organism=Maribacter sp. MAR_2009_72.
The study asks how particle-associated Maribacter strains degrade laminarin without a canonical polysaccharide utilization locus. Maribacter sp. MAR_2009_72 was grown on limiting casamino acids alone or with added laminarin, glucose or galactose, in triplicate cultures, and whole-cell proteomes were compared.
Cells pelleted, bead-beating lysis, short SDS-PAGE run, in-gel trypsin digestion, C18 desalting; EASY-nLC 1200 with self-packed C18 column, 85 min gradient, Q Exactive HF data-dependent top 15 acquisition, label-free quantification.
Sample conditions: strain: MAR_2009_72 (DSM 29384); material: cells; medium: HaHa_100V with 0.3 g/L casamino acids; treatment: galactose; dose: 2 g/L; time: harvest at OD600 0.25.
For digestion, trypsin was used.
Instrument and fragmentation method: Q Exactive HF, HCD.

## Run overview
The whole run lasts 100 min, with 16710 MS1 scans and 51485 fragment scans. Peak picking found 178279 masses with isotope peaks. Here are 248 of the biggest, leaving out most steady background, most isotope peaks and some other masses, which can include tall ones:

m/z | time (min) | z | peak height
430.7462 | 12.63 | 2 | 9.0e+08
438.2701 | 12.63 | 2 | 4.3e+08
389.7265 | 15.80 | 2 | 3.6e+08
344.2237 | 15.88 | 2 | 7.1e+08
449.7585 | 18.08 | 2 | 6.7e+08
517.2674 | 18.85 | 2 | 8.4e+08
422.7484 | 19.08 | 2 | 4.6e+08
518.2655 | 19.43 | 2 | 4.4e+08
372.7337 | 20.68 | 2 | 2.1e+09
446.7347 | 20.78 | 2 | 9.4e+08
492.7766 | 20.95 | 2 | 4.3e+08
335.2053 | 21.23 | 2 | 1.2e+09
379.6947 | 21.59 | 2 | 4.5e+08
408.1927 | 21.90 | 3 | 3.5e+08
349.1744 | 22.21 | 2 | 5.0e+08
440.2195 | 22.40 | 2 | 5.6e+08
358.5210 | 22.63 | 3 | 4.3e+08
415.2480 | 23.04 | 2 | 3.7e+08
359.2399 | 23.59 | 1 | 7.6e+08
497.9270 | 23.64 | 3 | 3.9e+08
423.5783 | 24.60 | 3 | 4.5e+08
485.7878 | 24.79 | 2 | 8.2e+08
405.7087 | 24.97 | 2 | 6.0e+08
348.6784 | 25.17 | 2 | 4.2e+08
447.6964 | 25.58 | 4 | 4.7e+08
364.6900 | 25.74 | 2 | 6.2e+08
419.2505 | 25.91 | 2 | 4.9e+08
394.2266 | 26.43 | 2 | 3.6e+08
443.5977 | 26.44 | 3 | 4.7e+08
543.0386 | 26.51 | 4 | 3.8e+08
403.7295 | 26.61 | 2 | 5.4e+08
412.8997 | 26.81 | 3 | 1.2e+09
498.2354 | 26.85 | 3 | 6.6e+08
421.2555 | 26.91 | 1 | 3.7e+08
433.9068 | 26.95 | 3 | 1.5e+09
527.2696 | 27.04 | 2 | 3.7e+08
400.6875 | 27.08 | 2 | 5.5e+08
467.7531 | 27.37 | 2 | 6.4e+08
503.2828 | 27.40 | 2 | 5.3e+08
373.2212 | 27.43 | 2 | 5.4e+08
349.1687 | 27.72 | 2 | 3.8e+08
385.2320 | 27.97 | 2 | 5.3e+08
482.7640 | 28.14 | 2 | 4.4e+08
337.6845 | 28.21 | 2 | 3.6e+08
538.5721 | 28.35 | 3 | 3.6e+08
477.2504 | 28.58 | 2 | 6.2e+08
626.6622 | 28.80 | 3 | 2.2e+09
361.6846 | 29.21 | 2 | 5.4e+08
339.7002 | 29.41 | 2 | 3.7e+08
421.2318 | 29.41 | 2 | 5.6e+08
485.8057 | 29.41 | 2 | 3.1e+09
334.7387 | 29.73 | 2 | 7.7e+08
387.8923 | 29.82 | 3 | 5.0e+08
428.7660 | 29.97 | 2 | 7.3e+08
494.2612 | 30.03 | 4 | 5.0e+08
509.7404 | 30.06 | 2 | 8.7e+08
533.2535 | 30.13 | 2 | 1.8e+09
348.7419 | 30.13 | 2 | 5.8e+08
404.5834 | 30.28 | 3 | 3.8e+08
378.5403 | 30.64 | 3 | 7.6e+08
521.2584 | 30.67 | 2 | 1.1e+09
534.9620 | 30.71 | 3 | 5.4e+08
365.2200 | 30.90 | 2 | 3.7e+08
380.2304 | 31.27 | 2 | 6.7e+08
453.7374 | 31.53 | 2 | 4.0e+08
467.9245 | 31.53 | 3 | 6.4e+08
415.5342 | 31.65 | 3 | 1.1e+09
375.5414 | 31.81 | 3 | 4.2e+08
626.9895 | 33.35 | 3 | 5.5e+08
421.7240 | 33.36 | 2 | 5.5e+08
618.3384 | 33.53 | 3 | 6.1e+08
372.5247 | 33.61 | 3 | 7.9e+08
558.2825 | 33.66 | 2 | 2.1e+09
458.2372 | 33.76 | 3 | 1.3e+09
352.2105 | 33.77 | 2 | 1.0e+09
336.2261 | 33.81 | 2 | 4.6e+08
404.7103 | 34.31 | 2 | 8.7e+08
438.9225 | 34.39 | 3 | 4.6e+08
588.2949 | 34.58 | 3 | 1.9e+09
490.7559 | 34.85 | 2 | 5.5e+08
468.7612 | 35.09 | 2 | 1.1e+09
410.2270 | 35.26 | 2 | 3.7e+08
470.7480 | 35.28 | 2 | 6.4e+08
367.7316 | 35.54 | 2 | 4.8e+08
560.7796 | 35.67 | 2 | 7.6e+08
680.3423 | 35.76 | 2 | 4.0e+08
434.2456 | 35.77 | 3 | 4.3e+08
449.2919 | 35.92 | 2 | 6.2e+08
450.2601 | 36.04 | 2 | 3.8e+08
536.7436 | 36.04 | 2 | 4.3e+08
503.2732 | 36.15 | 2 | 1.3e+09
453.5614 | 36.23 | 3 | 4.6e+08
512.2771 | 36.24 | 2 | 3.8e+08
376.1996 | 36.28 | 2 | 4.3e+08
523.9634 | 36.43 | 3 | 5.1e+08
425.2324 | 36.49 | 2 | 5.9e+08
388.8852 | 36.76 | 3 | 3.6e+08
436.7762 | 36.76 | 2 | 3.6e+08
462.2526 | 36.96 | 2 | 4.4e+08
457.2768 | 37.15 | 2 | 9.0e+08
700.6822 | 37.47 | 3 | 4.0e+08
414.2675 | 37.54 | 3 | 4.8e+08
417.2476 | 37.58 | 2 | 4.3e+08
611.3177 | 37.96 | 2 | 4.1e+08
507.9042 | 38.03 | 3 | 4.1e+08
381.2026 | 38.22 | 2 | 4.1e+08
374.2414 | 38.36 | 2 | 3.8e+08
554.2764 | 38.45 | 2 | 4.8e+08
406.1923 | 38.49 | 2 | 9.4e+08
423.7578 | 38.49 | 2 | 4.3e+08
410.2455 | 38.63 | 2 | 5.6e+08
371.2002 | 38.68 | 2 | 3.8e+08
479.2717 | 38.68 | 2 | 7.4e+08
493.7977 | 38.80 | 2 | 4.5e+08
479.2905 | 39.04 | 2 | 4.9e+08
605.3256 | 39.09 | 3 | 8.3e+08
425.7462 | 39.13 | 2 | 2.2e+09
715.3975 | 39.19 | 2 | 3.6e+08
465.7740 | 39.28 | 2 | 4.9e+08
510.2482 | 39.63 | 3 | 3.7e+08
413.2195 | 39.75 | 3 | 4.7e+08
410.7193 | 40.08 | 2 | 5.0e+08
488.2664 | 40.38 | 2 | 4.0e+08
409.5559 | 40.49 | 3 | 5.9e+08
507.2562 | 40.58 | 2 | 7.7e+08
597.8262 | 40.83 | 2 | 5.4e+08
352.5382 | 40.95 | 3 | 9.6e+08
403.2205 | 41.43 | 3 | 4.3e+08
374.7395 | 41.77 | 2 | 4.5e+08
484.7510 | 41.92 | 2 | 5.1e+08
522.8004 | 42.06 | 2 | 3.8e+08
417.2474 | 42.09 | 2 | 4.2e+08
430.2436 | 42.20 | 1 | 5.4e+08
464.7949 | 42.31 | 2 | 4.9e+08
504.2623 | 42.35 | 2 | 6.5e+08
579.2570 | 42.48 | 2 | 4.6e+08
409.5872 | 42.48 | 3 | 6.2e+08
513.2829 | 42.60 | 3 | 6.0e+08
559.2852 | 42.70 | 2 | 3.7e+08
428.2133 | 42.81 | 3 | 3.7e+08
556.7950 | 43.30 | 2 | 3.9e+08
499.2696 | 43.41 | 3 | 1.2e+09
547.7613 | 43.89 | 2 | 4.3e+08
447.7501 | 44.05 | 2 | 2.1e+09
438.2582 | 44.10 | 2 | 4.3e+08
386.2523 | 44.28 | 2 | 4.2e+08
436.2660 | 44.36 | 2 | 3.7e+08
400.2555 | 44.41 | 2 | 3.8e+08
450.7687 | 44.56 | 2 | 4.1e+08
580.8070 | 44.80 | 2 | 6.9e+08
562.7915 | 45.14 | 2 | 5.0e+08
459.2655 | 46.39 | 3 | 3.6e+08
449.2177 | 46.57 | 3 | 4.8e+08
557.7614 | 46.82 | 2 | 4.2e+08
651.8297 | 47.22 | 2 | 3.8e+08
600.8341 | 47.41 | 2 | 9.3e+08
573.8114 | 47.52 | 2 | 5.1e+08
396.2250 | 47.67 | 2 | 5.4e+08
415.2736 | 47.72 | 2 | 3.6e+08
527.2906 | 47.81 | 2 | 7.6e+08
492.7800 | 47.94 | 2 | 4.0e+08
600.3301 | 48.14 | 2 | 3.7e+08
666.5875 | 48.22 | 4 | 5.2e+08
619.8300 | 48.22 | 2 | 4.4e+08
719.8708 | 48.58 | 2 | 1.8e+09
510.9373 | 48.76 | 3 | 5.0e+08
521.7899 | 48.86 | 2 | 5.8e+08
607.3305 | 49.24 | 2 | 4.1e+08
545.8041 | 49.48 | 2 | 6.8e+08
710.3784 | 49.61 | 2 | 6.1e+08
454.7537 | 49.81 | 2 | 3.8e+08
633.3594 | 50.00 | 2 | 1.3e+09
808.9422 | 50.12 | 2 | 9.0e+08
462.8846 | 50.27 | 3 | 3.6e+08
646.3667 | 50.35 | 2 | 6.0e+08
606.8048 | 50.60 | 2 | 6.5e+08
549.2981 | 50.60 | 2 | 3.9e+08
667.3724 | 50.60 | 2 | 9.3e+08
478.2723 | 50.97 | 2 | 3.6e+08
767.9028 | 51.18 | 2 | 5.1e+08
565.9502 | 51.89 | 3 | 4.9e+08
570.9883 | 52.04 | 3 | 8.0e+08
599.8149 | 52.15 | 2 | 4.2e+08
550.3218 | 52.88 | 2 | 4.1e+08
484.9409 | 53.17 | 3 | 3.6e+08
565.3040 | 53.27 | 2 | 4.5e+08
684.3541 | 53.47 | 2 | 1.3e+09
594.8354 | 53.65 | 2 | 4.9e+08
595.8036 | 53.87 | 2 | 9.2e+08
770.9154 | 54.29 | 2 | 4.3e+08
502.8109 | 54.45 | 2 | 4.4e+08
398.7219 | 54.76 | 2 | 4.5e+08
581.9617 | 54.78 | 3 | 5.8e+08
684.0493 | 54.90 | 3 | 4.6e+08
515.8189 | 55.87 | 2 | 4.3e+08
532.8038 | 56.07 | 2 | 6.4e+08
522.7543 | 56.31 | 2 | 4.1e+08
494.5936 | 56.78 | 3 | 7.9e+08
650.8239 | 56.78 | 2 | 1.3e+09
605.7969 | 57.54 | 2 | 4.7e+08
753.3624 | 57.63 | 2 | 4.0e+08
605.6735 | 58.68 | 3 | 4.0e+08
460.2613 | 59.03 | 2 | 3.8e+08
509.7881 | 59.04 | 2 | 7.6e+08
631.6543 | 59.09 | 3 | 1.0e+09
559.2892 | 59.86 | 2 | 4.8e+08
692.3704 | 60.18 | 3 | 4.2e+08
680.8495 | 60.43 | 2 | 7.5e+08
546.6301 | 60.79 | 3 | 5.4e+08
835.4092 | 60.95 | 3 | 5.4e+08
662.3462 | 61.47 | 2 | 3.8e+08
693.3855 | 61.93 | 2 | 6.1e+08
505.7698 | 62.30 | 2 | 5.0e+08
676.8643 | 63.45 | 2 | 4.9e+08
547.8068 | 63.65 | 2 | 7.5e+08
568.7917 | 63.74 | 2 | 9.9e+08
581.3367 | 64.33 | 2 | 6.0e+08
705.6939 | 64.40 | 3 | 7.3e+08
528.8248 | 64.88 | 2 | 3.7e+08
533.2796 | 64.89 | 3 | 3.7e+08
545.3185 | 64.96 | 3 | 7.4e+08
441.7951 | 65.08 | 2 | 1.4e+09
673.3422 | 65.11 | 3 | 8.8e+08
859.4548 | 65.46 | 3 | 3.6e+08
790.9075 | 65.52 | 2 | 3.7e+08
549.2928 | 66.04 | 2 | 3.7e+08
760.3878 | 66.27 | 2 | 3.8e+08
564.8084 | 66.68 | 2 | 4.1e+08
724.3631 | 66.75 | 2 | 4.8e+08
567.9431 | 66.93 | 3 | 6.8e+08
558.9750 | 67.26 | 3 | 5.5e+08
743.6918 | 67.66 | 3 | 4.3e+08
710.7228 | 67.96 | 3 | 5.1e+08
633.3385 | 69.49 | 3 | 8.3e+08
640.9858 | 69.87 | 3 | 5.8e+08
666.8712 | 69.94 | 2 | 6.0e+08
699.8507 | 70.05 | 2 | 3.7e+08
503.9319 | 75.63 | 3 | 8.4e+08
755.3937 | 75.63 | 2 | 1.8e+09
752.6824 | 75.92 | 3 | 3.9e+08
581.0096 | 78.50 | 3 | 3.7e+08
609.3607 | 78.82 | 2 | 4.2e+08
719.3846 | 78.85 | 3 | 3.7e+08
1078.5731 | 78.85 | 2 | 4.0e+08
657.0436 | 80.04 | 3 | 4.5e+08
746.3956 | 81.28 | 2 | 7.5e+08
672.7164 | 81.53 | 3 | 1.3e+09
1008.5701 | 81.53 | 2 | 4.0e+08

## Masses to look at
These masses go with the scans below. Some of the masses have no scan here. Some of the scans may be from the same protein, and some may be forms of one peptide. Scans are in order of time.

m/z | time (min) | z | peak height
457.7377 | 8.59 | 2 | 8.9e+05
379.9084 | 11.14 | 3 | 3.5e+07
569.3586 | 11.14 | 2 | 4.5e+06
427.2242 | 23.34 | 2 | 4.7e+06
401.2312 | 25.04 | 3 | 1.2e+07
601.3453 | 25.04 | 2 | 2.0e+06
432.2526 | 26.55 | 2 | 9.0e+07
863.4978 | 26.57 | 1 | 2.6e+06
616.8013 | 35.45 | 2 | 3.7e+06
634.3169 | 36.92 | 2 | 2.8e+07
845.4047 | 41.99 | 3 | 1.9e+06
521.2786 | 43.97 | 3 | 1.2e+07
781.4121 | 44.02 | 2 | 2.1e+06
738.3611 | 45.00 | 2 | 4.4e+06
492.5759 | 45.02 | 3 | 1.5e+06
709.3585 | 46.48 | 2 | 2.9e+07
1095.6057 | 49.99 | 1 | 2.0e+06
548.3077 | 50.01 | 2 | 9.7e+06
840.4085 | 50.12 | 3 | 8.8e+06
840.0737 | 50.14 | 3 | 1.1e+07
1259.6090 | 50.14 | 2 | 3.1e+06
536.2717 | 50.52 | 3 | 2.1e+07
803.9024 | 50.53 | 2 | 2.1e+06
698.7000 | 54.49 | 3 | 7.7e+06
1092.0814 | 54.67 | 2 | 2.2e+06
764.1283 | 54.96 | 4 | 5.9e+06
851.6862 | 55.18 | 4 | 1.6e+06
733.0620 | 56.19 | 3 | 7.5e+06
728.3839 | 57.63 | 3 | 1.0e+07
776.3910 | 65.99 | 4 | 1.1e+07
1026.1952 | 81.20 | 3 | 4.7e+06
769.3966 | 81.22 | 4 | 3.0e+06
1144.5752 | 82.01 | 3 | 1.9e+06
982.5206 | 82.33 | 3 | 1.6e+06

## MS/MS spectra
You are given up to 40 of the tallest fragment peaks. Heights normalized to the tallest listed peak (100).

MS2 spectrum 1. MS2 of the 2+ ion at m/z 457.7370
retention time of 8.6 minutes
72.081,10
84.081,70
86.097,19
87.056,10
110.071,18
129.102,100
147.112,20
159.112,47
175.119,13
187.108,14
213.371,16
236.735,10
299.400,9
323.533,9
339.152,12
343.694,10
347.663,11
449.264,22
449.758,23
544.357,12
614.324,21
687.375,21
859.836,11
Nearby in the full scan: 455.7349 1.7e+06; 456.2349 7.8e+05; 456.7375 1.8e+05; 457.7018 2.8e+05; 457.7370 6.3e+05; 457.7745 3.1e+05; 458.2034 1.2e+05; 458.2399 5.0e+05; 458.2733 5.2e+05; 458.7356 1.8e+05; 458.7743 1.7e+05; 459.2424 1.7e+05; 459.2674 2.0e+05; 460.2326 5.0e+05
Proposed peptide: unidentified

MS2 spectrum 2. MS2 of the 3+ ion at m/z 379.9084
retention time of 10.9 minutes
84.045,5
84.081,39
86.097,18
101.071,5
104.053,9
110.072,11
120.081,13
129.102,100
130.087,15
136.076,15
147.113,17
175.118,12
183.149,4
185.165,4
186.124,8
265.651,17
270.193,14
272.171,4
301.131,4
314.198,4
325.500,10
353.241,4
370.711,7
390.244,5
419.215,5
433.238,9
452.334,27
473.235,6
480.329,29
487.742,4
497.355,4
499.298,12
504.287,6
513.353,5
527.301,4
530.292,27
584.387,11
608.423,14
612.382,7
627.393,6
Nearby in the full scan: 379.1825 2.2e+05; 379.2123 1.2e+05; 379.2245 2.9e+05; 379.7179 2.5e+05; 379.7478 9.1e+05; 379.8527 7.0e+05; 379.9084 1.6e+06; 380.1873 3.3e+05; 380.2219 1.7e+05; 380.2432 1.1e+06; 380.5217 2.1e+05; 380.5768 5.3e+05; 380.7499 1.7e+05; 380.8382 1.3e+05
Proposed peptide: RIPLKPSAQK
Estimated confidence: 99%
Peak identities: 84.045 immonium Q-NH3, 84.081 immonium K-NH3, 86.097 immonium L/I, 101.071 immonium Q, 129.102 y1-H2O, 130.087 y1-NH3, 147.113 y1, 175.118 b3-H2O++, 265.651 y5++, 270.193 b2, 353.241 b6++, 433.238 y4, 452.334 a4, 480.329 b4, 530.292 y5, 608.423 b5

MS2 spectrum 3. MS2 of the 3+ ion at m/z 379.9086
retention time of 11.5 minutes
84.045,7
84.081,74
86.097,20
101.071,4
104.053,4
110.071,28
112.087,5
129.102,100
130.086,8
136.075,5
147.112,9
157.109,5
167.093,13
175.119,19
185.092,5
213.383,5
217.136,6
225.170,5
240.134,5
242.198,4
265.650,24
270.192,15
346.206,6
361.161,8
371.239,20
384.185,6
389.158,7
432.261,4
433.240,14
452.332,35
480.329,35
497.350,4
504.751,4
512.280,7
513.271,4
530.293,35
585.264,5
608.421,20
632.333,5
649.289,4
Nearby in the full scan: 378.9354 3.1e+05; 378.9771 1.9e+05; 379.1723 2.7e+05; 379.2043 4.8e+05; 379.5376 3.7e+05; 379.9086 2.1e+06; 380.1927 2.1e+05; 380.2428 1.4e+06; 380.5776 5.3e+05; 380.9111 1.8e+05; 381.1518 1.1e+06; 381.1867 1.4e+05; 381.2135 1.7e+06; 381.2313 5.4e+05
Same precursor as scan 2. Recurring here: that scan's b2, b4, b5, y1, y4, y5 and y5++.
Proposed peptide: RIPLKPSAQK
Estimated confidence: 99%
Peak identities: 84.045 immonium Q-NH3, 84.081 immonium K-NH3, 86.097 immonium L/I, 101.071 immonium Q, 112.087 immonium R-NH3, 129.102 y1-H2O, 130.086 y1-NH3, 147.112 y1, 175.119 b3-H2O++, 242.198 a2, 265.650 y5++, 270.192 b2, 346.206 y3, 384.185 PSAQ internal, 433.240 y4, 452.332 a4, 480.329 b4, 512.280 y5-H2O, 513.271 y5-NH3, 530.293 y5, 608.421 b5

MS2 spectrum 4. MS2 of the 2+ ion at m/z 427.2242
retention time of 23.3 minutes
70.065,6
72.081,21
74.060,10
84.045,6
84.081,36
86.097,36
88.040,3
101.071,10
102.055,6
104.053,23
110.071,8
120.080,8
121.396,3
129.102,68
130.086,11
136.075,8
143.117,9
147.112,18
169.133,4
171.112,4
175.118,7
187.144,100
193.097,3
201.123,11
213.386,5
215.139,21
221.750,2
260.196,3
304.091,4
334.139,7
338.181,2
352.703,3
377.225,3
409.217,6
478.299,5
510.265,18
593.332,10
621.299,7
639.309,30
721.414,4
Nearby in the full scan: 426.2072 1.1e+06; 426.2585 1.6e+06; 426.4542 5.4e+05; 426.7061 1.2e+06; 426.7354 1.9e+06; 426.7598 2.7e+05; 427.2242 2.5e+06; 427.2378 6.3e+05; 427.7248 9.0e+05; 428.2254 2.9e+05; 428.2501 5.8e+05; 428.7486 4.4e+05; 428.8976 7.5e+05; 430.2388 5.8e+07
Proposed peptide: TLETAYR
Estimated confidence: 99%
Protein: Uncharacterized protein (CJ263_00855, A0A223V0S2, Maribacter cobaltidurans)
Peak identities: 74.060 a1, 84.045 immonium E-H2O, 86.097 immonium L/I, 102.055 immonium E, 136.075 immonium Y, 175.118 y1, 187.144 a2, 215.139 b2, 338.181 y2, 409.217 y3, 510.265 y4, 621.299 y5-H2O, 639.309 y5

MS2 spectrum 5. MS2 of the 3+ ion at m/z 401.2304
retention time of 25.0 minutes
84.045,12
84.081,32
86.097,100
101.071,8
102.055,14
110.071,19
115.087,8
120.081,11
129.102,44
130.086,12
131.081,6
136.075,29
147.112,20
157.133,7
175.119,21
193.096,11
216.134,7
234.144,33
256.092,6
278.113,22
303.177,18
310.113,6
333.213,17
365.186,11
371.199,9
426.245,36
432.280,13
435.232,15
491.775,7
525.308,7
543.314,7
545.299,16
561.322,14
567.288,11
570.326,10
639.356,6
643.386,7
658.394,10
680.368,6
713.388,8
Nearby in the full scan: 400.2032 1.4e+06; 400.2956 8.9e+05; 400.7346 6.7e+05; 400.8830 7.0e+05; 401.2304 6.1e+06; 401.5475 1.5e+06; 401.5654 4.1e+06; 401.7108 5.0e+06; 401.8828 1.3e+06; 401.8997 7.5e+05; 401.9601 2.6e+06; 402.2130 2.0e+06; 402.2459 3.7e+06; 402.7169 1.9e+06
Proposed peptide: LKVNDAEVVSK
Estimated confidence: 99%
Peak identities: 84.045 immonium E-H2O, 84.081 immonium K-NH3, 86.097 immonium L/I, 102.055 immonium E, 129.102 y1-H2O, 130.086 y1-NH3, 147.112 y1, 216.134 y2-H2O, 234.144 y2, 333.213 y3, 365.186 y7-H2O++, 432.280 y4, 543.314 y5-H2O, 561.322 y5, 570.326 b5

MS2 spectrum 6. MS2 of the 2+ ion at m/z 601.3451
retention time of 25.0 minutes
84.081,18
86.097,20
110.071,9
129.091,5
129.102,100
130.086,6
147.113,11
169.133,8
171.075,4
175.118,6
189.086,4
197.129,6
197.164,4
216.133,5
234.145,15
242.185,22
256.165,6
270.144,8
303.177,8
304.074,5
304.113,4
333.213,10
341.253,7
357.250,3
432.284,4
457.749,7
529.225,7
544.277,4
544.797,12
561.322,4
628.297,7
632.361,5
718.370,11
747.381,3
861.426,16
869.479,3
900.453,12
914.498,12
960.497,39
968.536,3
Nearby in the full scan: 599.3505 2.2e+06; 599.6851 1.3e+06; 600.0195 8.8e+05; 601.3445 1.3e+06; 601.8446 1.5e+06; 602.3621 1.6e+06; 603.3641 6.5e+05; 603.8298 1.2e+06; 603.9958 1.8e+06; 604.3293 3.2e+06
The same neutral mass as scan 5, in a different charge state and at about the same time. The peaks in common include that scan's y1, y2, y3, y4 and y5.
Proposed peptide: LKVNDAEVVSK
Estimated confidence: 99%
Peak identities: 84.081 immonium K-NH3, 86.097 immonium L/I, 129.102 y1-H2O, 130.086 y1-NH3, 147.113 y1, 216.133 y2-H2O, 234.145 y2, 242.185 b2, 333.213 y3, 341.253 b3, 432.284 y4, 544.797 y10++, 561.322 y5, 632.361 y6, 747.381 y7, 861.426 y8, 869.479 b8, 960.497 y9, 968.536 b9

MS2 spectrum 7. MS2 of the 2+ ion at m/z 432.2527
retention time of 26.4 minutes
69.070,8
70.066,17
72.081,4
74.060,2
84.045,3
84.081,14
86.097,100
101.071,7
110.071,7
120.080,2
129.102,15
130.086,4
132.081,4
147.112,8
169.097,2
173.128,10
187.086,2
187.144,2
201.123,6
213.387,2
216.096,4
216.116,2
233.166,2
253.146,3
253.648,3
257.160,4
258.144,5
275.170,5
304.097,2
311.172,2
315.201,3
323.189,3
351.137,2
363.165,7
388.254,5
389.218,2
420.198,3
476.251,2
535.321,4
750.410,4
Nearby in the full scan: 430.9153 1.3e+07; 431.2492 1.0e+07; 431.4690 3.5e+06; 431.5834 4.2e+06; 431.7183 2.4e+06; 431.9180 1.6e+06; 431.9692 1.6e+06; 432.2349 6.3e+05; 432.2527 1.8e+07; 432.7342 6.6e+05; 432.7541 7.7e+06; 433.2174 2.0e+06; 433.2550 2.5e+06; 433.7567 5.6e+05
Proposed peptide: ISQFIQK
Estimated confidence: 99%
Protein: Beta-ketoacyl-[acyl-carrier-protein] synthase III (fabH, A0ABY0U308, Maribacter dokdonensis)
Peak identities: 84.045 immonium Q-NH3, 84.081 immonium K-NH3, 86.097 immonium L/I, 101.071 immonium Q, 120.080 immonium F, 129.102 y1-H2O, 130.086 y1-NH3, 147.112 y1, 173.128 a2, 201.123 b2, 216.096 SQ internal, 257.160 y2-H2O, 258.144 y2-NH3, 275.170 y2, 311.172 b3-H2O, 363.165 SQF internal, 388.254 y3, 389.218 QFI internal, 476.251 b4, 535.321 y4, 750.410 y6

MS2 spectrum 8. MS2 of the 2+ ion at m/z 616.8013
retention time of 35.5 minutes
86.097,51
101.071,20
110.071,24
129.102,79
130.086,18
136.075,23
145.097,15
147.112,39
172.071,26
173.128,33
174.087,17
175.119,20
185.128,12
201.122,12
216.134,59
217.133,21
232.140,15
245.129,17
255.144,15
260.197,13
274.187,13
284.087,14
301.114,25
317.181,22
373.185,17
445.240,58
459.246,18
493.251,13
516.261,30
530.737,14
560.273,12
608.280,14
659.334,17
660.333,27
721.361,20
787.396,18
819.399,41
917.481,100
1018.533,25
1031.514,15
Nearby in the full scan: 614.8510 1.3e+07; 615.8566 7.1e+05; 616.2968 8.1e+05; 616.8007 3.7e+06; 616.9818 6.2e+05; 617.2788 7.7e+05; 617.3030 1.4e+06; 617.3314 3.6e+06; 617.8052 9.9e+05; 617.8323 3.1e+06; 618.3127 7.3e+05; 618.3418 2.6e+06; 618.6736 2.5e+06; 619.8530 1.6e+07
Proposed peptide: NSPFQVDPNSK
Estimated confidence: 99%
Peak identities: 101.071 immonium Q, 129.102 y1-H2O, 130.086 y1-NH3, 147.112 y1, 174.087 a2, 216.134 y2-H2O, 373.185 PFQ internal, 445.240 y4, 516.261 y9++, 608.280 precursor-NH3++, 659.334 y6, 787.396 y7, 1031.514 y9
Further peaks fit a co-eluting peptide: SKTPVLDNFGR (2+, m/z 617.33): 175.119 y1, 232.140 y2, 317.181 b3, 493.251 y4, 721.361 y6, 917.481 y8, 1018.533 y9

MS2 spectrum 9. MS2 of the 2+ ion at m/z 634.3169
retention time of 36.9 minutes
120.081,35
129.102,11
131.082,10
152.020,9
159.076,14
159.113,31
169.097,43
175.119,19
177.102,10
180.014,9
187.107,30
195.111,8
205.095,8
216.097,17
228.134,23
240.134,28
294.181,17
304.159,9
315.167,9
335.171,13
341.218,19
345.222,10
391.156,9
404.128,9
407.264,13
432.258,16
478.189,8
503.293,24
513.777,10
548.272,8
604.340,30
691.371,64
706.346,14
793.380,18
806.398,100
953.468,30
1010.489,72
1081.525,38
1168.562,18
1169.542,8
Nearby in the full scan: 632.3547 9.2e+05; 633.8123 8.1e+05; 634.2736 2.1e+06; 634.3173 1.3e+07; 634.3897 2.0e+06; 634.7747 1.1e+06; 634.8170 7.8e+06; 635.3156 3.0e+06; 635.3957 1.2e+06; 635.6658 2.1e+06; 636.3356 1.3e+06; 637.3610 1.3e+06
Proposed peptide: VSAGFDSTASGLR
Estimated confidence: 99%
Peak identities: 120.081 immonium F, 131.082 SA-CO internal, 159.076 SA internal, 159.113 a2, 169.097 b2-H2O, 175.119 y1, 177.102 GF-CO internal, 187.107 b2, 205.095 GF internal, 216.097 SAG internal, 240.134 b3-H2O, 315.167 b4, 345.222 y3, 432.258 y4, 503.293 y5, 604.340 y6, 691.371 y7, 806.398 y8, 953.468 y9, 1010.489 y10, 1081.525 y11, 1168.562 y12

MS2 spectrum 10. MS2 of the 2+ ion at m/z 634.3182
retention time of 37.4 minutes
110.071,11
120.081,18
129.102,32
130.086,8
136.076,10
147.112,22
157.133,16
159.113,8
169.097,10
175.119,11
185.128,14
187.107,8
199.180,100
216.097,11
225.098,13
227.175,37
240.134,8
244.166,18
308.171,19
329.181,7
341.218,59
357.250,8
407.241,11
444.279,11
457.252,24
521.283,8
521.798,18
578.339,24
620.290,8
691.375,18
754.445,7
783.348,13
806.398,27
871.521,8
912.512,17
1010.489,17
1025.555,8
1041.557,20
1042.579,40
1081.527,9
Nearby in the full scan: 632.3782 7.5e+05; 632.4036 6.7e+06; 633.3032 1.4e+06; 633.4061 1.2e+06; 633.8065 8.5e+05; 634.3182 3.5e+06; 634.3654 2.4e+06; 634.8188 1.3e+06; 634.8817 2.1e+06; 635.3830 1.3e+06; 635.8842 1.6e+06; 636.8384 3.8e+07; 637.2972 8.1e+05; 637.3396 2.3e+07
Same precursor as scan 9. Shared peaks include scan 9's b2, y1, y7, y8, y10 and y11.
Proposed peptide: VSAGFDSTASGLR
Estimated confidence: 90%
Peak identities: 120.081 immonium F, 159.113 a2, 169.097 b2-H2O, 175.119 y1, 187.107 b2, 240.134 b3-H2O, 691.375 y7, 806.398 y8, 1010.489 y10, 1081.527 y11
Further peaks fit a co-eluting peptide: LLEGTTVNVPPK (2+, m/z 634.37): 147.112 y1, 227.175 b2, 244.166 y2, 341.218 y3, 754.445 y7, 912.512 y9, 1041.557 y10

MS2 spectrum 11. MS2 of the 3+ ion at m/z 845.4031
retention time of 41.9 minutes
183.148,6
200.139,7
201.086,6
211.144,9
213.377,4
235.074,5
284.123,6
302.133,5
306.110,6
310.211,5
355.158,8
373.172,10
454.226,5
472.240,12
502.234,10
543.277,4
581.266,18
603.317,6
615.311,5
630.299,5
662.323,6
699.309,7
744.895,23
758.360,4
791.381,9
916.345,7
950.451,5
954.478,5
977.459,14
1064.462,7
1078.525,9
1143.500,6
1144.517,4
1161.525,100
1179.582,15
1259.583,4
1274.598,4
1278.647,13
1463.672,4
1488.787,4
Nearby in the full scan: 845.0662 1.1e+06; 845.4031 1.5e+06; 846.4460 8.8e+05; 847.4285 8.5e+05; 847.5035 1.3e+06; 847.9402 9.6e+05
Proposed peptide: AETAVASQPVSM(ox)ALPSGEEGTEEVK as its M+1 isotope
Estimated confidence: 99%
Peak identities: 183.148 LP-CO internal, 201.086 b2, 211.144 LP internal, 235.074 SM(ox) internal, 284.123 b3-H2O, 302.133 b3, 306.110 SM(ox)A internal, 355.158 b4-H2O, 373.172 b4, 454.226 b5-H2O, 472.240 b5, 502.234 PVSM(ox)A internal, 543.277 b6, 581.266 y11++, 615.311 PVSM(ox)AL internal, 630.299 b7, 662.323 y6, 758.360 b8, 791.381 y7, 954.478 b10, 977.459 y9, 1064.462 y10, 1143.500 y11-H2O, 1144.517 y11-NH3, 1161.525 y11, 1259.583 b13, 1274.598 y12

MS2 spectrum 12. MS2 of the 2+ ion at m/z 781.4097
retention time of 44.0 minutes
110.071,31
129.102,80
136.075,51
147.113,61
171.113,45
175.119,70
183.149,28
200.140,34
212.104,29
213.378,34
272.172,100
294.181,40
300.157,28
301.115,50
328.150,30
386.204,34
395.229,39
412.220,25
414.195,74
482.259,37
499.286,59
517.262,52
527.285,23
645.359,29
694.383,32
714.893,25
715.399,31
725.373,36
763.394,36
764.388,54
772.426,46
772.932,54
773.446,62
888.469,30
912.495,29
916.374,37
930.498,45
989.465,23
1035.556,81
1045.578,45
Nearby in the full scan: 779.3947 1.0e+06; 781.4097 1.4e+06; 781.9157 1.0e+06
Proposed peptide: IGENIFDKKPNSIS
Estimated confidence: 90%
Peak identities: 171.113 b2, 300.157 b3, 301.115 GEN internal, 386.204 a4, 412.220 PNSI internal, 414.195 b4, 499.286 a5, 517.262 y5, 527.285 b5, 645.359 y6, 773.446 y7, 888.469 y8, 1035.556 y9, 1045.578 b9

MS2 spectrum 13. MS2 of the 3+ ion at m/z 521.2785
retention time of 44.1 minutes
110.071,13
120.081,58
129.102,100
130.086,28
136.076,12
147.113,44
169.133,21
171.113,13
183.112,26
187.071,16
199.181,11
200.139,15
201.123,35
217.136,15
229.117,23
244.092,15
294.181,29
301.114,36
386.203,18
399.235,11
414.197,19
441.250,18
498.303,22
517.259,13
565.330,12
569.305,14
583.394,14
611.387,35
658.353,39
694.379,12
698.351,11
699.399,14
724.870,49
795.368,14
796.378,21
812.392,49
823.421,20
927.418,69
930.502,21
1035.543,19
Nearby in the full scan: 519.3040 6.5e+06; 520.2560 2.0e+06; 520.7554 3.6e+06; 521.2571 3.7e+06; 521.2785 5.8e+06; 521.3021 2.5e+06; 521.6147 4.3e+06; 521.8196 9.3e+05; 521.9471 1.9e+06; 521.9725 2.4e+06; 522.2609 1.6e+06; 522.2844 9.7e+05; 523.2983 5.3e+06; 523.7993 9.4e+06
Same neutral mass as scan 12, in a different charge state and at about the same time. The peaks in common include scan 12's b2, b4, y5 and y9.
Proposed peptide: IGENIFDKKPNSIS
Estimated confidence: 90%
Peak identities: 120.081 immonium F, 171.113 b2, 201.123 y2-H2O, 386.203 a4, 414.197 b4, 517.259 y5, 724.870 y13++, 1035.543 y9
Further peaks fit a co-eluting peptide: LDNEQFFK (2+, m/z 520.76): 147.113 y1, 229.117 b2, 294.181 y2, 441.250 y3, 569.305 y4, 698.351 y5, 812.392 y6, 927.418 y7

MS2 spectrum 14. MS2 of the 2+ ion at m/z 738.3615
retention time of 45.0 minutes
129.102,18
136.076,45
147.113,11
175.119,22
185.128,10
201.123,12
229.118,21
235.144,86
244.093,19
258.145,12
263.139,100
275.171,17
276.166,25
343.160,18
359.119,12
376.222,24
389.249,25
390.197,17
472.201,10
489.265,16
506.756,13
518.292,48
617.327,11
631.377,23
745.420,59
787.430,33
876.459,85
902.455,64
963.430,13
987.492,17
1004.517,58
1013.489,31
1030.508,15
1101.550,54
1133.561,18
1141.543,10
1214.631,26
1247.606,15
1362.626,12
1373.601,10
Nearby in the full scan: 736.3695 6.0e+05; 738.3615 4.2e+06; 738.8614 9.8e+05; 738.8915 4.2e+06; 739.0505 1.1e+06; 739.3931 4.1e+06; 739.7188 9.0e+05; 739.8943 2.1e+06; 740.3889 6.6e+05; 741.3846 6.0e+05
Proposed peptide: IDNEQMNIEITR
Estimated confidence: 99%
Peak identities: 175.119 y1, 201.123 a2, 229.118 b2, 244.093 NE internal, 276.166 y2, 343.160 b3, 359.119 DNE internal, 389.249 y3, 472.201 b4, 518.292 y4, 631.377 y5, 745.420 y6, 876.459 y7, 987.492 y8-NH3, 1004.517 y8, 1133.561 y9, 1247.606 y10, 1362.626 y11

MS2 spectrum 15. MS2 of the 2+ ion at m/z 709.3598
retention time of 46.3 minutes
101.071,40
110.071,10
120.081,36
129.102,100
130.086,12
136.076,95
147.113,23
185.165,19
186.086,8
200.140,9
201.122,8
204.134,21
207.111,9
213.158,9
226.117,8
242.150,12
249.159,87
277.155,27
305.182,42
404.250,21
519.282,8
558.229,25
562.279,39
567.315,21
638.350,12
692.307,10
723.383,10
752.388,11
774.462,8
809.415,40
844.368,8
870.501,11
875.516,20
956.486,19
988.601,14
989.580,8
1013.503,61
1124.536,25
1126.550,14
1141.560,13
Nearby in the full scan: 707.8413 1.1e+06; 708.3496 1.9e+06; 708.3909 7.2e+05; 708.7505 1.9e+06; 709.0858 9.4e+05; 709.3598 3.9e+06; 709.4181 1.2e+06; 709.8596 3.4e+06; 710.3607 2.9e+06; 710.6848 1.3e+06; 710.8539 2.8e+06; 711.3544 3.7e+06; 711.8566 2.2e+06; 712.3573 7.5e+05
Proposed peptide: YLQGFGNAYVTGK
Estimated confidence: 99%
Peak identities: 101.071 immonium Q, 120.081 immonium F, 129.102 y1-H2O, 130.086 y1-NH3, 136.076 immonium Y, 147.113 y1, 186.086 QG internal, 201.122 VT internal, 204.134 y2, 242.150 LQ internal, 249.159 a2, 277.155 b2, 305.182 y3, 404.250 y4, 562.279 y11-H2O++, 567.315 y5, 638.350 y6, 752.388 y7, 809.415 y8, 956.486 y9, 1013.503 y10, 1124.536 y11-NH3, 1141.560 y11

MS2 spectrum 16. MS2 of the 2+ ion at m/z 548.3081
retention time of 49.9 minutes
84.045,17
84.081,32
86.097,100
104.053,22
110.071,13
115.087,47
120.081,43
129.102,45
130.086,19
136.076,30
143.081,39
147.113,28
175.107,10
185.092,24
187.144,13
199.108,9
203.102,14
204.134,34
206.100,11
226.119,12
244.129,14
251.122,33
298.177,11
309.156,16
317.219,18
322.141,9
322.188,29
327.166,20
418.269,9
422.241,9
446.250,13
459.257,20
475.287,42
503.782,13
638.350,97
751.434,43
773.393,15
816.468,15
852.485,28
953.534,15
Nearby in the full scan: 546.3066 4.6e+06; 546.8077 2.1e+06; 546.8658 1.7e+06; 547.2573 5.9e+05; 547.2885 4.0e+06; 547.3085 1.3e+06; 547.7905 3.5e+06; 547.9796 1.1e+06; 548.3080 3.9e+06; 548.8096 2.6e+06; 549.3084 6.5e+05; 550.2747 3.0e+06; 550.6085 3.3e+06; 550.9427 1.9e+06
Proposed peptide: AATTLYGTLGK
Estimated confidence: 99%
Peak identities: 84.081 immonium K-NH3, 86.097 immonium L/I, 115.087 a2, 129.102 y1-H2O, 130.086 y1-NH3, 136.076 immonium Y, 143.081 b2, 147.113 y1, 175.107 TT-CO internal, 185.092 TT-H2O internal, 203.102 TT internal, 204.134 y2, 226.119 b3-H2O, 244.129 b3, 317.219 y3, 322.141 YGT internal, 327.166 b4-H2O, 418.269 y4, 475.287 y5, 503.782 y10-H2O++, 638.350 y6, 751.434 y7, 852.485 y8, 953.534 y9

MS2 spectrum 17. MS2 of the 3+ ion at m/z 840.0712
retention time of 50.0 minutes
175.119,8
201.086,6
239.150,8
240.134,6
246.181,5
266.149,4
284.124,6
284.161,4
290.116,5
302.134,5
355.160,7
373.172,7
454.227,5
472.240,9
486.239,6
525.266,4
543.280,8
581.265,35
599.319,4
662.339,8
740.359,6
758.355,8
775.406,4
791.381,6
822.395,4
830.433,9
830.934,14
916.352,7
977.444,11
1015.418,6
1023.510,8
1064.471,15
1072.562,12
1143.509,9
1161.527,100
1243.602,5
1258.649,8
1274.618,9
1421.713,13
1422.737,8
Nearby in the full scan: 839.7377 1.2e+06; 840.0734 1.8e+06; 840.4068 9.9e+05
Proposed peptide: AETAVASQPVSMALPSGEEGTEEVK as its M+1 isotope
Estimated confidence: 99%
Peak identities: 201.086 b2, 246.181 y2, 266.149 PVS-H2O internal, 284.124 b3-H2O, 284.161 PVS internal, 290.116 SMA internal, 302.134 b3, 355.160 b4-H2O, 373.172 b4, 454.227 b5-H2O, 472.240 b5, 486.239 PVSMA internal, 525.266 b6-H2O, 543.280 b6, 581.265 y11++, 599.319 PVSMAL internal, 662.339 y6, 740.359 b8-H2O, 758.355 b8, 791.381 y7, 977.444 y9, 1023.510 b11-H2O, 1064.471 y10, 1143.509 y11-H2O, 1161.527 y11, 1243.602 b13, 1274.618 y12

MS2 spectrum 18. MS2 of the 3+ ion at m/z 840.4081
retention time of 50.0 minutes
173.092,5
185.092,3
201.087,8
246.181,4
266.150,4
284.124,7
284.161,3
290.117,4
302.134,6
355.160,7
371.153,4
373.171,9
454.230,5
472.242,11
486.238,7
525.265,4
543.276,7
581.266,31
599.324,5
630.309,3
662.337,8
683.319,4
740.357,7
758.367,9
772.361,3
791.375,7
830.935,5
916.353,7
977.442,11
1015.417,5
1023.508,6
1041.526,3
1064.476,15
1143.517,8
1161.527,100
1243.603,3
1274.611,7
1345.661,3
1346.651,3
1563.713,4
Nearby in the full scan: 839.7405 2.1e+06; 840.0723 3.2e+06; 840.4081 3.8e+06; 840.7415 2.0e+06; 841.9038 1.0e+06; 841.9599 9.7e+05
Proposed peptide: AETAVASQPVSMALPSGEEGTEEVK as its M+2 isotope
Estimated confidence: 99%
Peak identities: 173.092 a2, 185.092 PS internal, 201.087 b2, 246.181 y2, 266.150 PVS-H2O internal, 284.124 b3-H2O, 284.161 PVS internal, 290.117 SMA internal, 302.134 b3, 355.160 b4-H2O, 373.171 b4, 454.230 b5-H2O, 472.242 b5, 486.238 PVSMA internal, 525.265 b6-H2O, 543.276 b6, 581.266 y11++, 599.324 PVSMAL internal, 630.309 b7, 662.337 y6, 740.357 b8-H2O, 758.367 b8, 791.375 y7, 977.442 y9, 1041.526 b11, 1064.476 y10, 1143.517 y11-H2O, 1161.527 y11, 1243.603 b13, 1274.611 y12, 1345.661 y13, 1563.713 y15

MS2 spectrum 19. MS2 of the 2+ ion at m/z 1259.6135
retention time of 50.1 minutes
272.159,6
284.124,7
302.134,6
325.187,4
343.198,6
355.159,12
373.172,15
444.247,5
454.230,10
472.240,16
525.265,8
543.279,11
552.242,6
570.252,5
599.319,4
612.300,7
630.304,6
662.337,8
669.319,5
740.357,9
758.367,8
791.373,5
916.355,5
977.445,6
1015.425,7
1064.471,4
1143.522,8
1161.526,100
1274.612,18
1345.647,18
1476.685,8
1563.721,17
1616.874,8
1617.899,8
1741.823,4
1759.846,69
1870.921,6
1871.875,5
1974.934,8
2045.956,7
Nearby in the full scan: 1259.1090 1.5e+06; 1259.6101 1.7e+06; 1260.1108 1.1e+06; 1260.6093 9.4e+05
Proposed peptide: AETAVASQPVSMALPSGEEGTEEVK as its M+1 isotope
Estimated confidence: 99%
Peak identities: 272.159 TAV internal, 284.124 b3-H2O, 302.134 b3, 325.187 QPV internal, 343.198 TAVA internal, 355.159 b4-H2O, 373.172 b4, 444.247 a5, 454.230 b5-H2O, 472.240 b5, 525.265 b6-H2O, 543.279 b6, 599.319 PVSMAL internal, 612.300 b7-H2O, 630.304 b7, 662.337 y6, 740.357 b8-H2O, 758.367 b8, 791.373 y7, 977.445 y9, 1064.471 y10, 1143.522 y11-H2O, 1161.526 y11, 1274.612 y12, 1345.647 y13, 1476.685 y14, 1563.721 y15, 1741.823 y17-H2O, 1759.846 y17, 1974.934 y19, 2045.956 y20

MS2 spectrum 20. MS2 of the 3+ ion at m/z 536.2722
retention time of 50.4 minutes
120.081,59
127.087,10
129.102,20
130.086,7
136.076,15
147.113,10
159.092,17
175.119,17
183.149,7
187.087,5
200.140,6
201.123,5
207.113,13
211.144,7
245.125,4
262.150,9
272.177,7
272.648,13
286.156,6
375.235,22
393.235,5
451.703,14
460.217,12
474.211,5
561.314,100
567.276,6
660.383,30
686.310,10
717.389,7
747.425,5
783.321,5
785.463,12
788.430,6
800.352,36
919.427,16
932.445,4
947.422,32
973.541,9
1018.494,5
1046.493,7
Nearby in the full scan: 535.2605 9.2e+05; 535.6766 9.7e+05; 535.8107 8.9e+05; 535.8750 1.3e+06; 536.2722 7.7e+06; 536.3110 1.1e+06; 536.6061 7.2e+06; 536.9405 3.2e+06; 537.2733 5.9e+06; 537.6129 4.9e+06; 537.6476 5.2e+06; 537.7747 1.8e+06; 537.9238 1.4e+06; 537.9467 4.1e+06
Proposed peptide: VGREEDNFVWISR
Estimated confidence: 99%
Peak identities: 120.081 immonium F, 129.102 a2, 159.092 immonium W, 175.119 y1, 201.123 IS internal, 245.125 y2-NH3, 262.150 y2, 272.648 y4-NH3++, 286.156 VW internal, 375.235 y3, 474.211 b8++, 561.314 y4, 660.383 y5, 686.310 b6, 783.321 b7-NH3, 800.352 b7, 919.427 a8, 947.422 b8, 1018.494 a9, 1046.493 b9

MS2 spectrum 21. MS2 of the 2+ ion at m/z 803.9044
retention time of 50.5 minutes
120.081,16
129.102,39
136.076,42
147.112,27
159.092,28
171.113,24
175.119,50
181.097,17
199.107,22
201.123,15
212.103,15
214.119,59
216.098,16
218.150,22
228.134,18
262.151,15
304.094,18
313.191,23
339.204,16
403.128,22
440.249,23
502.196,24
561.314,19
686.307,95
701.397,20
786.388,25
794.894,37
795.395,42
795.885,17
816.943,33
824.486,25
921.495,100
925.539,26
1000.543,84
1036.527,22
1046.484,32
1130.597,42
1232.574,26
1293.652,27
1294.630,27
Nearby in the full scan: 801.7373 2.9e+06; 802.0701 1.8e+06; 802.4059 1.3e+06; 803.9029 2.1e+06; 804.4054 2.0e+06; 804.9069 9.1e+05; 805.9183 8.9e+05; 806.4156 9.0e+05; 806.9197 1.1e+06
The same neutral mass as scan 20, at another charge and at about the same time. The peaks in common include scan 20's b6, b9, y1, y2 and y4.
Proposed peptide: VGREEDNFVWISR
Estimated confidence: 99%
Peak identities: 120.081 immonium F, 129.102 a2, 159.092 immonium W, 175.119 y1, 201.123 IS internal, 262.151 y2, 561.314 y4, 686.307 b6, 794.894 precursor-H2O++, 795.395 precursor-NH3++, 921.495 y7, 1036.527 y8, 1046.484 b9, 1232.574 b10, 1294.630 y10

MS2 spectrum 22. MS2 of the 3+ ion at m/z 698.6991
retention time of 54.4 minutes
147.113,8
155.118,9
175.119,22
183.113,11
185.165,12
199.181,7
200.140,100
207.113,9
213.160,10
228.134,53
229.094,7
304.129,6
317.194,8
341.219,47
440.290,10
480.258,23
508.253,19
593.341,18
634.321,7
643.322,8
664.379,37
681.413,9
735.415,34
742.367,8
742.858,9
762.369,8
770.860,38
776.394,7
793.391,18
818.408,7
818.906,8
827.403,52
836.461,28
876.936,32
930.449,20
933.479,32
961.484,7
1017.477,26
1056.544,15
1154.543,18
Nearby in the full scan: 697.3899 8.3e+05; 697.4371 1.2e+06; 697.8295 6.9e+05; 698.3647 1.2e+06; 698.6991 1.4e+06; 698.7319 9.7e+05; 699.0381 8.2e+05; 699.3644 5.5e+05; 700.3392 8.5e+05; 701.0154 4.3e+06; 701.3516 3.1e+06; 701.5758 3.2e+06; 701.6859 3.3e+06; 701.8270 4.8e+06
Proposed peptide: NILVIGSELHSHGLDMTTR as its M+1 isotope
Estimated confidence: 99%
Protein: a variant or close relative of Beta-ketoacyl-[acyl-carrier-protein] synthase III (fabH, A0ABY0U308, Maribacter dokdonensis)
Peak identities: 175.119 y1, 185.165 LV-CO internal, 200.140 a2, 213.160 LV internal, 228.134 b2, 341.219 b3, 440.290 b4, 508.253 y4, 634.321 y11++, 770.860 y14++, 793.391 y7, 818.408 y15-H2O++, 818.906 y15-NH3++, 827.403 y15++, 876.936 y16++, 930.449 y8, 933.479 y17++, 1017.477 y9, 1154.543 y10

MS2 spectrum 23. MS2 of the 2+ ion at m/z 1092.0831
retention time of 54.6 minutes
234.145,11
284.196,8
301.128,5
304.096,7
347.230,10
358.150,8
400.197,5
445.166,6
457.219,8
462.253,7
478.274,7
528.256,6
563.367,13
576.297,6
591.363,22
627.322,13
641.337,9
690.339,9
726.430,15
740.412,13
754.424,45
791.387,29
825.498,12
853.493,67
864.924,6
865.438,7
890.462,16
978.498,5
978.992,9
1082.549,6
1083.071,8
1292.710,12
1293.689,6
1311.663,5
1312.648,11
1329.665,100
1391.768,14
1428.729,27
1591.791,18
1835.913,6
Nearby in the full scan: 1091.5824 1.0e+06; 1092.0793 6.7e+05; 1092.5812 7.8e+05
Proposed peptide: IIGLGHYVPENVVTNDDLSK
Estimated confidence: 90%
Protein: Beta-ketoacyl-[acyl-carrier-protein] synthase III (fabH, A0ABY0U308, Maribacter dokdonensis)
Peak identities: 234.145 y2, 284.196 b3, 347.230 y3, 358.150 GHY internal, 400.197 HYV internal, 457.219 GHYV internal, 462.253 y4, 563.367 a6, 591.363 b6, 726.430 a7, 754.424 b7, 825.498 a8, 853.493 b8, 865.438 y15++, 978.992 y18++, 1083.071 precursor-H2O++, 1292.710 b12, 1312.648 y12-H2O, 1391.768 b13

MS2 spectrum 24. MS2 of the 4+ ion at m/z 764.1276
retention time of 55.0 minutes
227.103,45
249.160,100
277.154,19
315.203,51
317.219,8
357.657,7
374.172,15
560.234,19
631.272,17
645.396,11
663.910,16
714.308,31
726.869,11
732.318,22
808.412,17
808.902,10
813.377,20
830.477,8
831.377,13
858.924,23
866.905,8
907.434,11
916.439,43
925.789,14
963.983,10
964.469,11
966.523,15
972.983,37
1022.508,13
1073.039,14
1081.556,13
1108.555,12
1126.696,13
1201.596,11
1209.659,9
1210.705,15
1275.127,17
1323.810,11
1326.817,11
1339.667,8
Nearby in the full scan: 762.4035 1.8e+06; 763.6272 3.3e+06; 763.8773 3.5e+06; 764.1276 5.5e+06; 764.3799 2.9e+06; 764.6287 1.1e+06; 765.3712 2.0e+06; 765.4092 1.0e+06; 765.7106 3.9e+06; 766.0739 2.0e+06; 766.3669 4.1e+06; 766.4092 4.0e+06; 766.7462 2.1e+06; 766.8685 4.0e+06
Proposed peptide: YIPEFGEATVLDTYNEKDGTYTTKPAK as its M+2 isotope
Estimated confidence: 99%
Peak identities: 227.103 PE internal, 249.160 a2, 277.154 b2, 315.203 y3, 374.172 PEF internal, 560.234 PEFGE internal, 631.272 PEFGEA internal, 645.396 y6, 726.869 y13++, 808.412 y14++, 858.924 y15++, 907.434 b8, 916.439 y16++, 925.789 y25+++, 963.983 y17-H2O++, 964.469 y17-NH3++, 966.523 y9, 972.983 y17++, 1022.508 y18++, 1073.039 y19++, 1081.556 y10, 1108.555 y20++, 1201.596 y22++, 1209.659 y11, 1275.127 y23++, 1339.667 y24++

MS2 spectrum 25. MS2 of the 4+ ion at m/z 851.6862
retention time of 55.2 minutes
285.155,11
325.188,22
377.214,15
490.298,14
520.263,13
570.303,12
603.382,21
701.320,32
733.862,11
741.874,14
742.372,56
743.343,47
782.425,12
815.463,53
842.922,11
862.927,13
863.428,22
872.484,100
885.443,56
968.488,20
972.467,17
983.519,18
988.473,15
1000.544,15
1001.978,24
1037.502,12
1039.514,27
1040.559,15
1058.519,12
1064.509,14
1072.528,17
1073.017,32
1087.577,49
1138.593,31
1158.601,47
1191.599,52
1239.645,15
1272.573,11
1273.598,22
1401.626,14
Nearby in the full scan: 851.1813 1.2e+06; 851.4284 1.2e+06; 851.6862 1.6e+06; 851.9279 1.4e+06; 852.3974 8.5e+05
Proposed peptide: RLTYFTGEAVTNKENYDAAVASQGPDLLTTR as its M+2 isotope
Estimated confidence: 99%
Peak identities: 377.214 y3, 490.298 y4, 520.263 b9++, 603.382 y5, 782.425 b6, 815.463 y7, 862.927 b15++, 863.428 b15++ isotope, 872.484 y8, 968.488 b8, 983.519 y9-NH3, 1000.544 y9, 1001.978 b17++, 1037.502 b18++, 1039.514 b9, 1064.509 b19-NH3++, 1073.017 b19++, 1087.577 y10, 1138.593 b10, 1158.601 y11, 1239.645 b11

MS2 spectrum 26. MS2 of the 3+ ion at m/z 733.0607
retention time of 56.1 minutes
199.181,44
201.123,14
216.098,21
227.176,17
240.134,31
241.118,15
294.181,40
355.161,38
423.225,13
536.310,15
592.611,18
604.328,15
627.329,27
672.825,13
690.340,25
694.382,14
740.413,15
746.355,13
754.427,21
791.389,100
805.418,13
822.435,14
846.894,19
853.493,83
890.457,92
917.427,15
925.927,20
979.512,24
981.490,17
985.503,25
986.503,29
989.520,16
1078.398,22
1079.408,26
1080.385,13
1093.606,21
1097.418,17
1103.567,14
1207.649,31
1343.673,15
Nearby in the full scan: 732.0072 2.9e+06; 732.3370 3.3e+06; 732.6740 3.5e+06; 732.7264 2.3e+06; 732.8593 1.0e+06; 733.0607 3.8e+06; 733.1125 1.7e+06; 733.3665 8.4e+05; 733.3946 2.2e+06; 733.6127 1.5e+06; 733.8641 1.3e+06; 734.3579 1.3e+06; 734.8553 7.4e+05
Proposed peptide: IIGLGHYVPE(me)NVVTNDDLSK
Estimated confidence: 40%
Protein: Beta-ketoacyl-[acyl-carrier-protein] synthase III (fabH, A0ABY0U308, Maribacter dokdonensis), if the peptide is right
Peak identities: 199.181 a2, 227.176 b2, 355.161 PE(me)N internal, 604.328 b11++, 754.427 b7, 853.493 b8, 1093.606 b10, 1207.649 b11

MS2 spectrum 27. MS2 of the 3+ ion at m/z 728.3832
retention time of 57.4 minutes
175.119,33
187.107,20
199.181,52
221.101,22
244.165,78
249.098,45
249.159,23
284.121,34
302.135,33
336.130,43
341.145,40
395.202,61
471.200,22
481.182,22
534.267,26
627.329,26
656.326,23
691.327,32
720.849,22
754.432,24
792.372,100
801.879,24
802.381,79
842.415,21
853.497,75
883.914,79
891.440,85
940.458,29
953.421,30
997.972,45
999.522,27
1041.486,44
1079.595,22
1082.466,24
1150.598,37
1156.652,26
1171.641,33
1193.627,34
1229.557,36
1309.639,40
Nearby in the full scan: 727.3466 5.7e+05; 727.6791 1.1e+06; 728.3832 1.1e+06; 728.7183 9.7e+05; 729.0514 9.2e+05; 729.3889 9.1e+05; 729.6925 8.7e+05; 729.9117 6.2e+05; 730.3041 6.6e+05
Proposed peptide: IIGLGHYVPENVVTNDDLSK
Estimated confidence: 90%
Protein: Beta-ketoacyl-[acyl-carrier-protein] synthase III (fabH, A0ABY0U308, Maribacter dokdonensis)
Peak identities: 199.181 a2, 341.145 PEN internal, 691.327 y6, 754.432 b7, 792.372 y7, 853.497 b8, 891.440 y8, 1079.595 b10, 1193.627 b11

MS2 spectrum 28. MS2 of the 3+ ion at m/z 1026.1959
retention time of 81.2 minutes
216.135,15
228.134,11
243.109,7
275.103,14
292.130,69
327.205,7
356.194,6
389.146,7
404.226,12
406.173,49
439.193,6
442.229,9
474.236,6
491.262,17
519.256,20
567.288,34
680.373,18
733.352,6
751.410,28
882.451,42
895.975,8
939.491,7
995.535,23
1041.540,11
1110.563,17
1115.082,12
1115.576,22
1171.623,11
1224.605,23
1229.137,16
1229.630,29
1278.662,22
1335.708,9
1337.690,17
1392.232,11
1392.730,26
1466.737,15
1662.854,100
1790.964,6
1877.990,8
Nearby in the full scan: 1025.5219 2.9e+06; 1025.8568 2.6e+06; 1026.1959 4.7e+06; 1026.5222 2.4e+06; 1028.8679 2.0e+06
Proposed peptide: YQNIVDIFGFSKPVELNDIMAIYAASR as its M+2 isotope
Estimated confidence: 99%
Peak identities: 216.135 SK internal, 228.134 NI internal, 243.109 QN internal, 275.103 b2-NH3, 292.130 b2, 327.205 NIV internal, 356.194 QNI internal, 389.146 b3-NH3, 404.226 y4, 406.173 b3, 442.229 NIVD internal, 491.262 a4, 519.256 b4, 567.288 y5, 680.373 y6, 733.352 b6, 751.410 y7, 882.451 y8, 895.975 y16++, 939.491 y17++, 995.535 y9, 1041.540 y19++, 1110.563 y10, 1115.082 y20++, 1115.576 y20++ isotope, 1171.623 y21++, 1224.605 y11, 1229.137 y22++, 1229.630 y22++ isotope, 1278.662 y23++, 1337.690 y12, 1392.232 y25++, 1392.730 y25++ isotope, 1466.737 y13, 1662.854 y15, 1790.964 y16, 1877.990 y17

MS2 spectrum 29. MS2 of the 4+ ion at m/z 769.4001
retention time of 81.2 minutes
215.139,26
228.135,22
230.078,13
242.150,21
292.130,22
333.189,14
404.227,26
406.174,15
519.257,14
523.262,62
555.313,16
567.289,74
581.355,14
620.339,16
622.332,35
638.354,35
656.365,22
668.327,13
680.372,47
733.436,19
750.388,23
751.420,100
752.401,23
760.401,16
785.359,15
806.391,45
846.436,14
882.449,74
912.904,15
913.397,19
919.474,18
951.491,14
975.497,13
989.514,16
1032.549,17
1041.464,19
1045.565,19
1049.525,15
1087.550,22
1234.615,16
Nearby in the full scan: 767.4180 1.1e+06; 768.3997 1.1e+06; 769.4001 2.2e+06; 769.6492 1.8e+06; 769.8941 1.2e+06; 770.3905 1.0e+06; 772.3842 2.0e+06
Proposed peptide: YQNIVDIFGFSKPVELNDIMAIYAASR
Estimated confidence: 90%
Peak identities: 228.135 NI internal, 230.078 ND internal, 292.130 b2, 333.189 y3, 404.227 y4, 406.174 b3, 519.257 b4, 567.289 y5, 668.327 PVELND internal, 680.372 y6, 751.420 y7, 846.436 b7, 882.449 y8, 975.497 b8-H2O

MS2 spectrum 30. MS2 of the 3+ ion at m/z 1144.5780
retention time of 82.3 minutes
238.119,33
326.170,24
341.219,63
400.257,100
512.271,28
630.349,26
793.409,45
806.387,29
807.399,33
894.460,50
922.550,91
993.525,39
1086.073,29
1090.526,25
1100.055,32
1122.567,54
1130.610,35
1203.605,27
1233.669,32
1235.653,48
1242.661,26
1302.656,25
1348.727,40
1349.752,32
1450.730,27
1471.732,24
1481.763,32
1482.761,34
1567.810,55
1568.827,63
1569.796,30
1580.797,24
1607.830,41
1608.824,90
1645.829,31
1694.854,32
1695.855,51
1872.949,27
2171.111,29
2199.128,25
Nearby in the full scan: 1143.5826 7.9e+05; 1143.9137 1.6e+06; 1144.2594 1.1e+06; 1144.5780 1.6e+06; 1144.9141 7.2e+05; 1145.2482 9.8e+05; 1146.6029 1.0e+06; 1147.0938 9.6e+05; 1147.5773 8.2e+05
Proposed peptide: AGIDKDDIDFIVFATLSPDYYFPGPGVLVQR as its M+3 isotope
Estimated confidence: 55%
Protein: Beta-ketoacyl-[acyl-carrier-protein] synthase III (fabH, A0ABY0U308, Maribacter dokdonensis), if the peptide is right
Peak identities: 922.550 y9, 1090.526 b10, 1203.605 b11, 1302.656 b12, 1348.727 y24-H2O++, 1607.830 y14, 1608.824 y14 isotope, 1694.854 y15, 1695.855 y15 isotope

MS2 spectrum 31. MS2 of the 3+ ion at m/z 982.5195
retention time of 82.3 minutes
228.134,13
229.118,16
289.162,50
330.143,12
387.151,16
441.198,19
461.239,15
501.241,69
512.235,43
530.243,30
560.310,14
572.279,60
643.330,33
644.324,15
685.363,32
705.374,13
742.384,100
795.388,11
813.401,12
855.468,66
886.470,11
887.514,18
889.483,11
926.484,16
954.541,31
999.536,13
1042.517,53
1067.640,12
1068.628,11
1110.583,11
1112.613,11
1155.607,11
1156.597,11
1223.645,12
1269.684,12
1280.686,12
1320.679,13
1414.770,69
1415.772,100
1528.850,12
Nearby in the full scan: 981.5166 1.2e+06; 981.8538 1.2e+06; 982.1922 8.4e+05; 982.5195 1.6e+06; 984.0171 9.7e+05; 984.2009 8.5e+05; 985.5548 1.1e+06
Proposed peptide: DIETAISTLGATNQLPSYLVIGLAPDGGR as its M+3 isotope
Estimated confidence: 50%
Other candidates: DIETAISTLGATN(deam)QLPSYLVIGLAPDGGR as its M+2 isotope, 25%; DIETAISTLGATNQ(deam)LPSYLVIGLAPDGGR as its M+2 isotope, 15%
Deamidation and a 13C precursor both add about 1 Da.
Peak identities, taking the likeliest candidate: 229.118 b2, 289.162 y3, 441.198 b4-H2O, 461.239 LPSY internal, 501.241 y5, 512.235 b5-H2O, 530.243 b5, 560.310 PSYLV internal, 572.279 y6, 643.330 b6, 685.363 y7, 742.384 y8, 813.401 b8-H2O, 855.468 y9, 926.484 b9-H2O, 954.541 y10, 1414.770 y14, 1415.772 y14 isotope

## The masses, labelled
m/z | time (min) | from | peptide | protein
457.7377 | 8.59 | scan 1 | not assigned | -
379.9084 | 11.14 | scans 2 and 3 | RIPLKPSAQK | -
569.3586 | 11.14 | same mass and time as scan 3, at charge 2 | RIPLKPSAQK | -
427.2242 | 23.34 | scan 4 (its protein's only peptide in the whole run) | TLETAYR | Uncharacterized protein (A0A223V0S2) (rests on one peptide)
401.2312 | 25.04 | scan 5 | LKVNDAEVVSK | -
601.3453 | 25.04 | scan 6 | LKVNDAEVVSK | -
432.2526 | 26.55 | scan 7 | ISQFIQK | fabH
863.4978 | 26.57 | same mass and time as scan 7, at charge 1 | ISQFIQK | fabH
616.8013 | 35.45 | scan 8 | NSPFQVDPNSK | -
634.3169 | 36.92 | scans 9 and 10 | VSAGFDSTASGLR | -
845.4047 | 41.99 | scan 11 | AETAVASQPVSM(ox)ALPSGEEGTEEVK as its M+1 isotope | -
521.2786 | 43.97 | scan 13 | IGENIFDKKPNSIS | -
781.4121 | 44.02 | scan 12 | IGENIFDKKPNSIS | -
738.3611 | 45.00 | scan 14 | IDNEQMNIEITR | -
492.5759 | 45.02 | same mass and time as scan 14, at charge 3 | IDNEQMNIEITR | -
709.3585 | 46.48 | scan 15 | YLQGFGNAYVTGK | -
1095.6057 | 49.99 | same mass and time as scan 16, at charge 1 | AATTLYGTLGK | -
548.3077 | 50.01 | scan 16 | AATTLYGTLGK | -
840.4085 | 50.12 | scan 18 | AETAVASQPVSMALPSGEEGTEEVK as its M+2 isotope | -
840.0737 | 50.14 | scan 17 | AETAVASQPVSMALPSGEEGTEEVK as its M+1 isotope | -
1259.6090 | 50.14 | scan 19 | AETAVASQPVSMALPSGEEGTEEVK as its M+1 isotope | -
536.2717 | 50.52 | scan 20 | VGREEDNFVWISR | -
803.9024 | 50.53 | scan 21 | VGREEDNFVWISR | -
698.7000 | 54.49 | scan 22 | NILVIGSELHSHGLDMTTR as its M+1 isotope | a variant or close relative of fabH
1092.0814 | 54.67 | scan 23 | IIGLGHYVPENVVTNDDLSK | fabH
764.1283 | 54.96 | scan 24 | YIPEFGEATVLDTYNEKDGTYTTKPAK as its M+2 isotope | -
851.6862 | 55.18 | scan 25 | RLTYFTGEAVTNKENYDAAVASQGPDLLTTR as its M+2 isotope | -
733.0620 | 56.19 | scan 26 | IIGLGHYVPE(me)NVVTNDDLSK (only a guess) | fabH, if the peptide is right
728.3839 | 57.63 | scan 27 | IIGLGHYVPENVVTNDDLSK | fabH
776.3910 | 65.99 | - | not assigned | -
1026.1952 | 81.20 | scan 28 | YQNIVDIFGFSKPVELNDIMAIYAASR as its M+2 isotope | -
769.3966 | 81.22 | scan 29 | YQNIVDIFGFSKPVELNDIMAIYAASR | -
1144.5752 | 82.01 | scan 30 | AGIDKDDIDFIVFATLSPDYYFPGPGVLVQR as its M+3 isotope (uncertain) | fabH, if the peptide is right
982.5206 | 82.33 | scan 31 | DIETAISTLGATNQLPSYLVIGLAPDGGR as its M+3 isotope (uncertain) | -

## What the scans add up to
- Scans 7, 22, 23 and 27: 3 peptides of Beta-ketoacyl-[acyl-carrier-protein] synthase III (fabH, A0ABY0U308, Maribacter dokdonensis) or of its close relatives. Scans 26 and 30 may belong here too.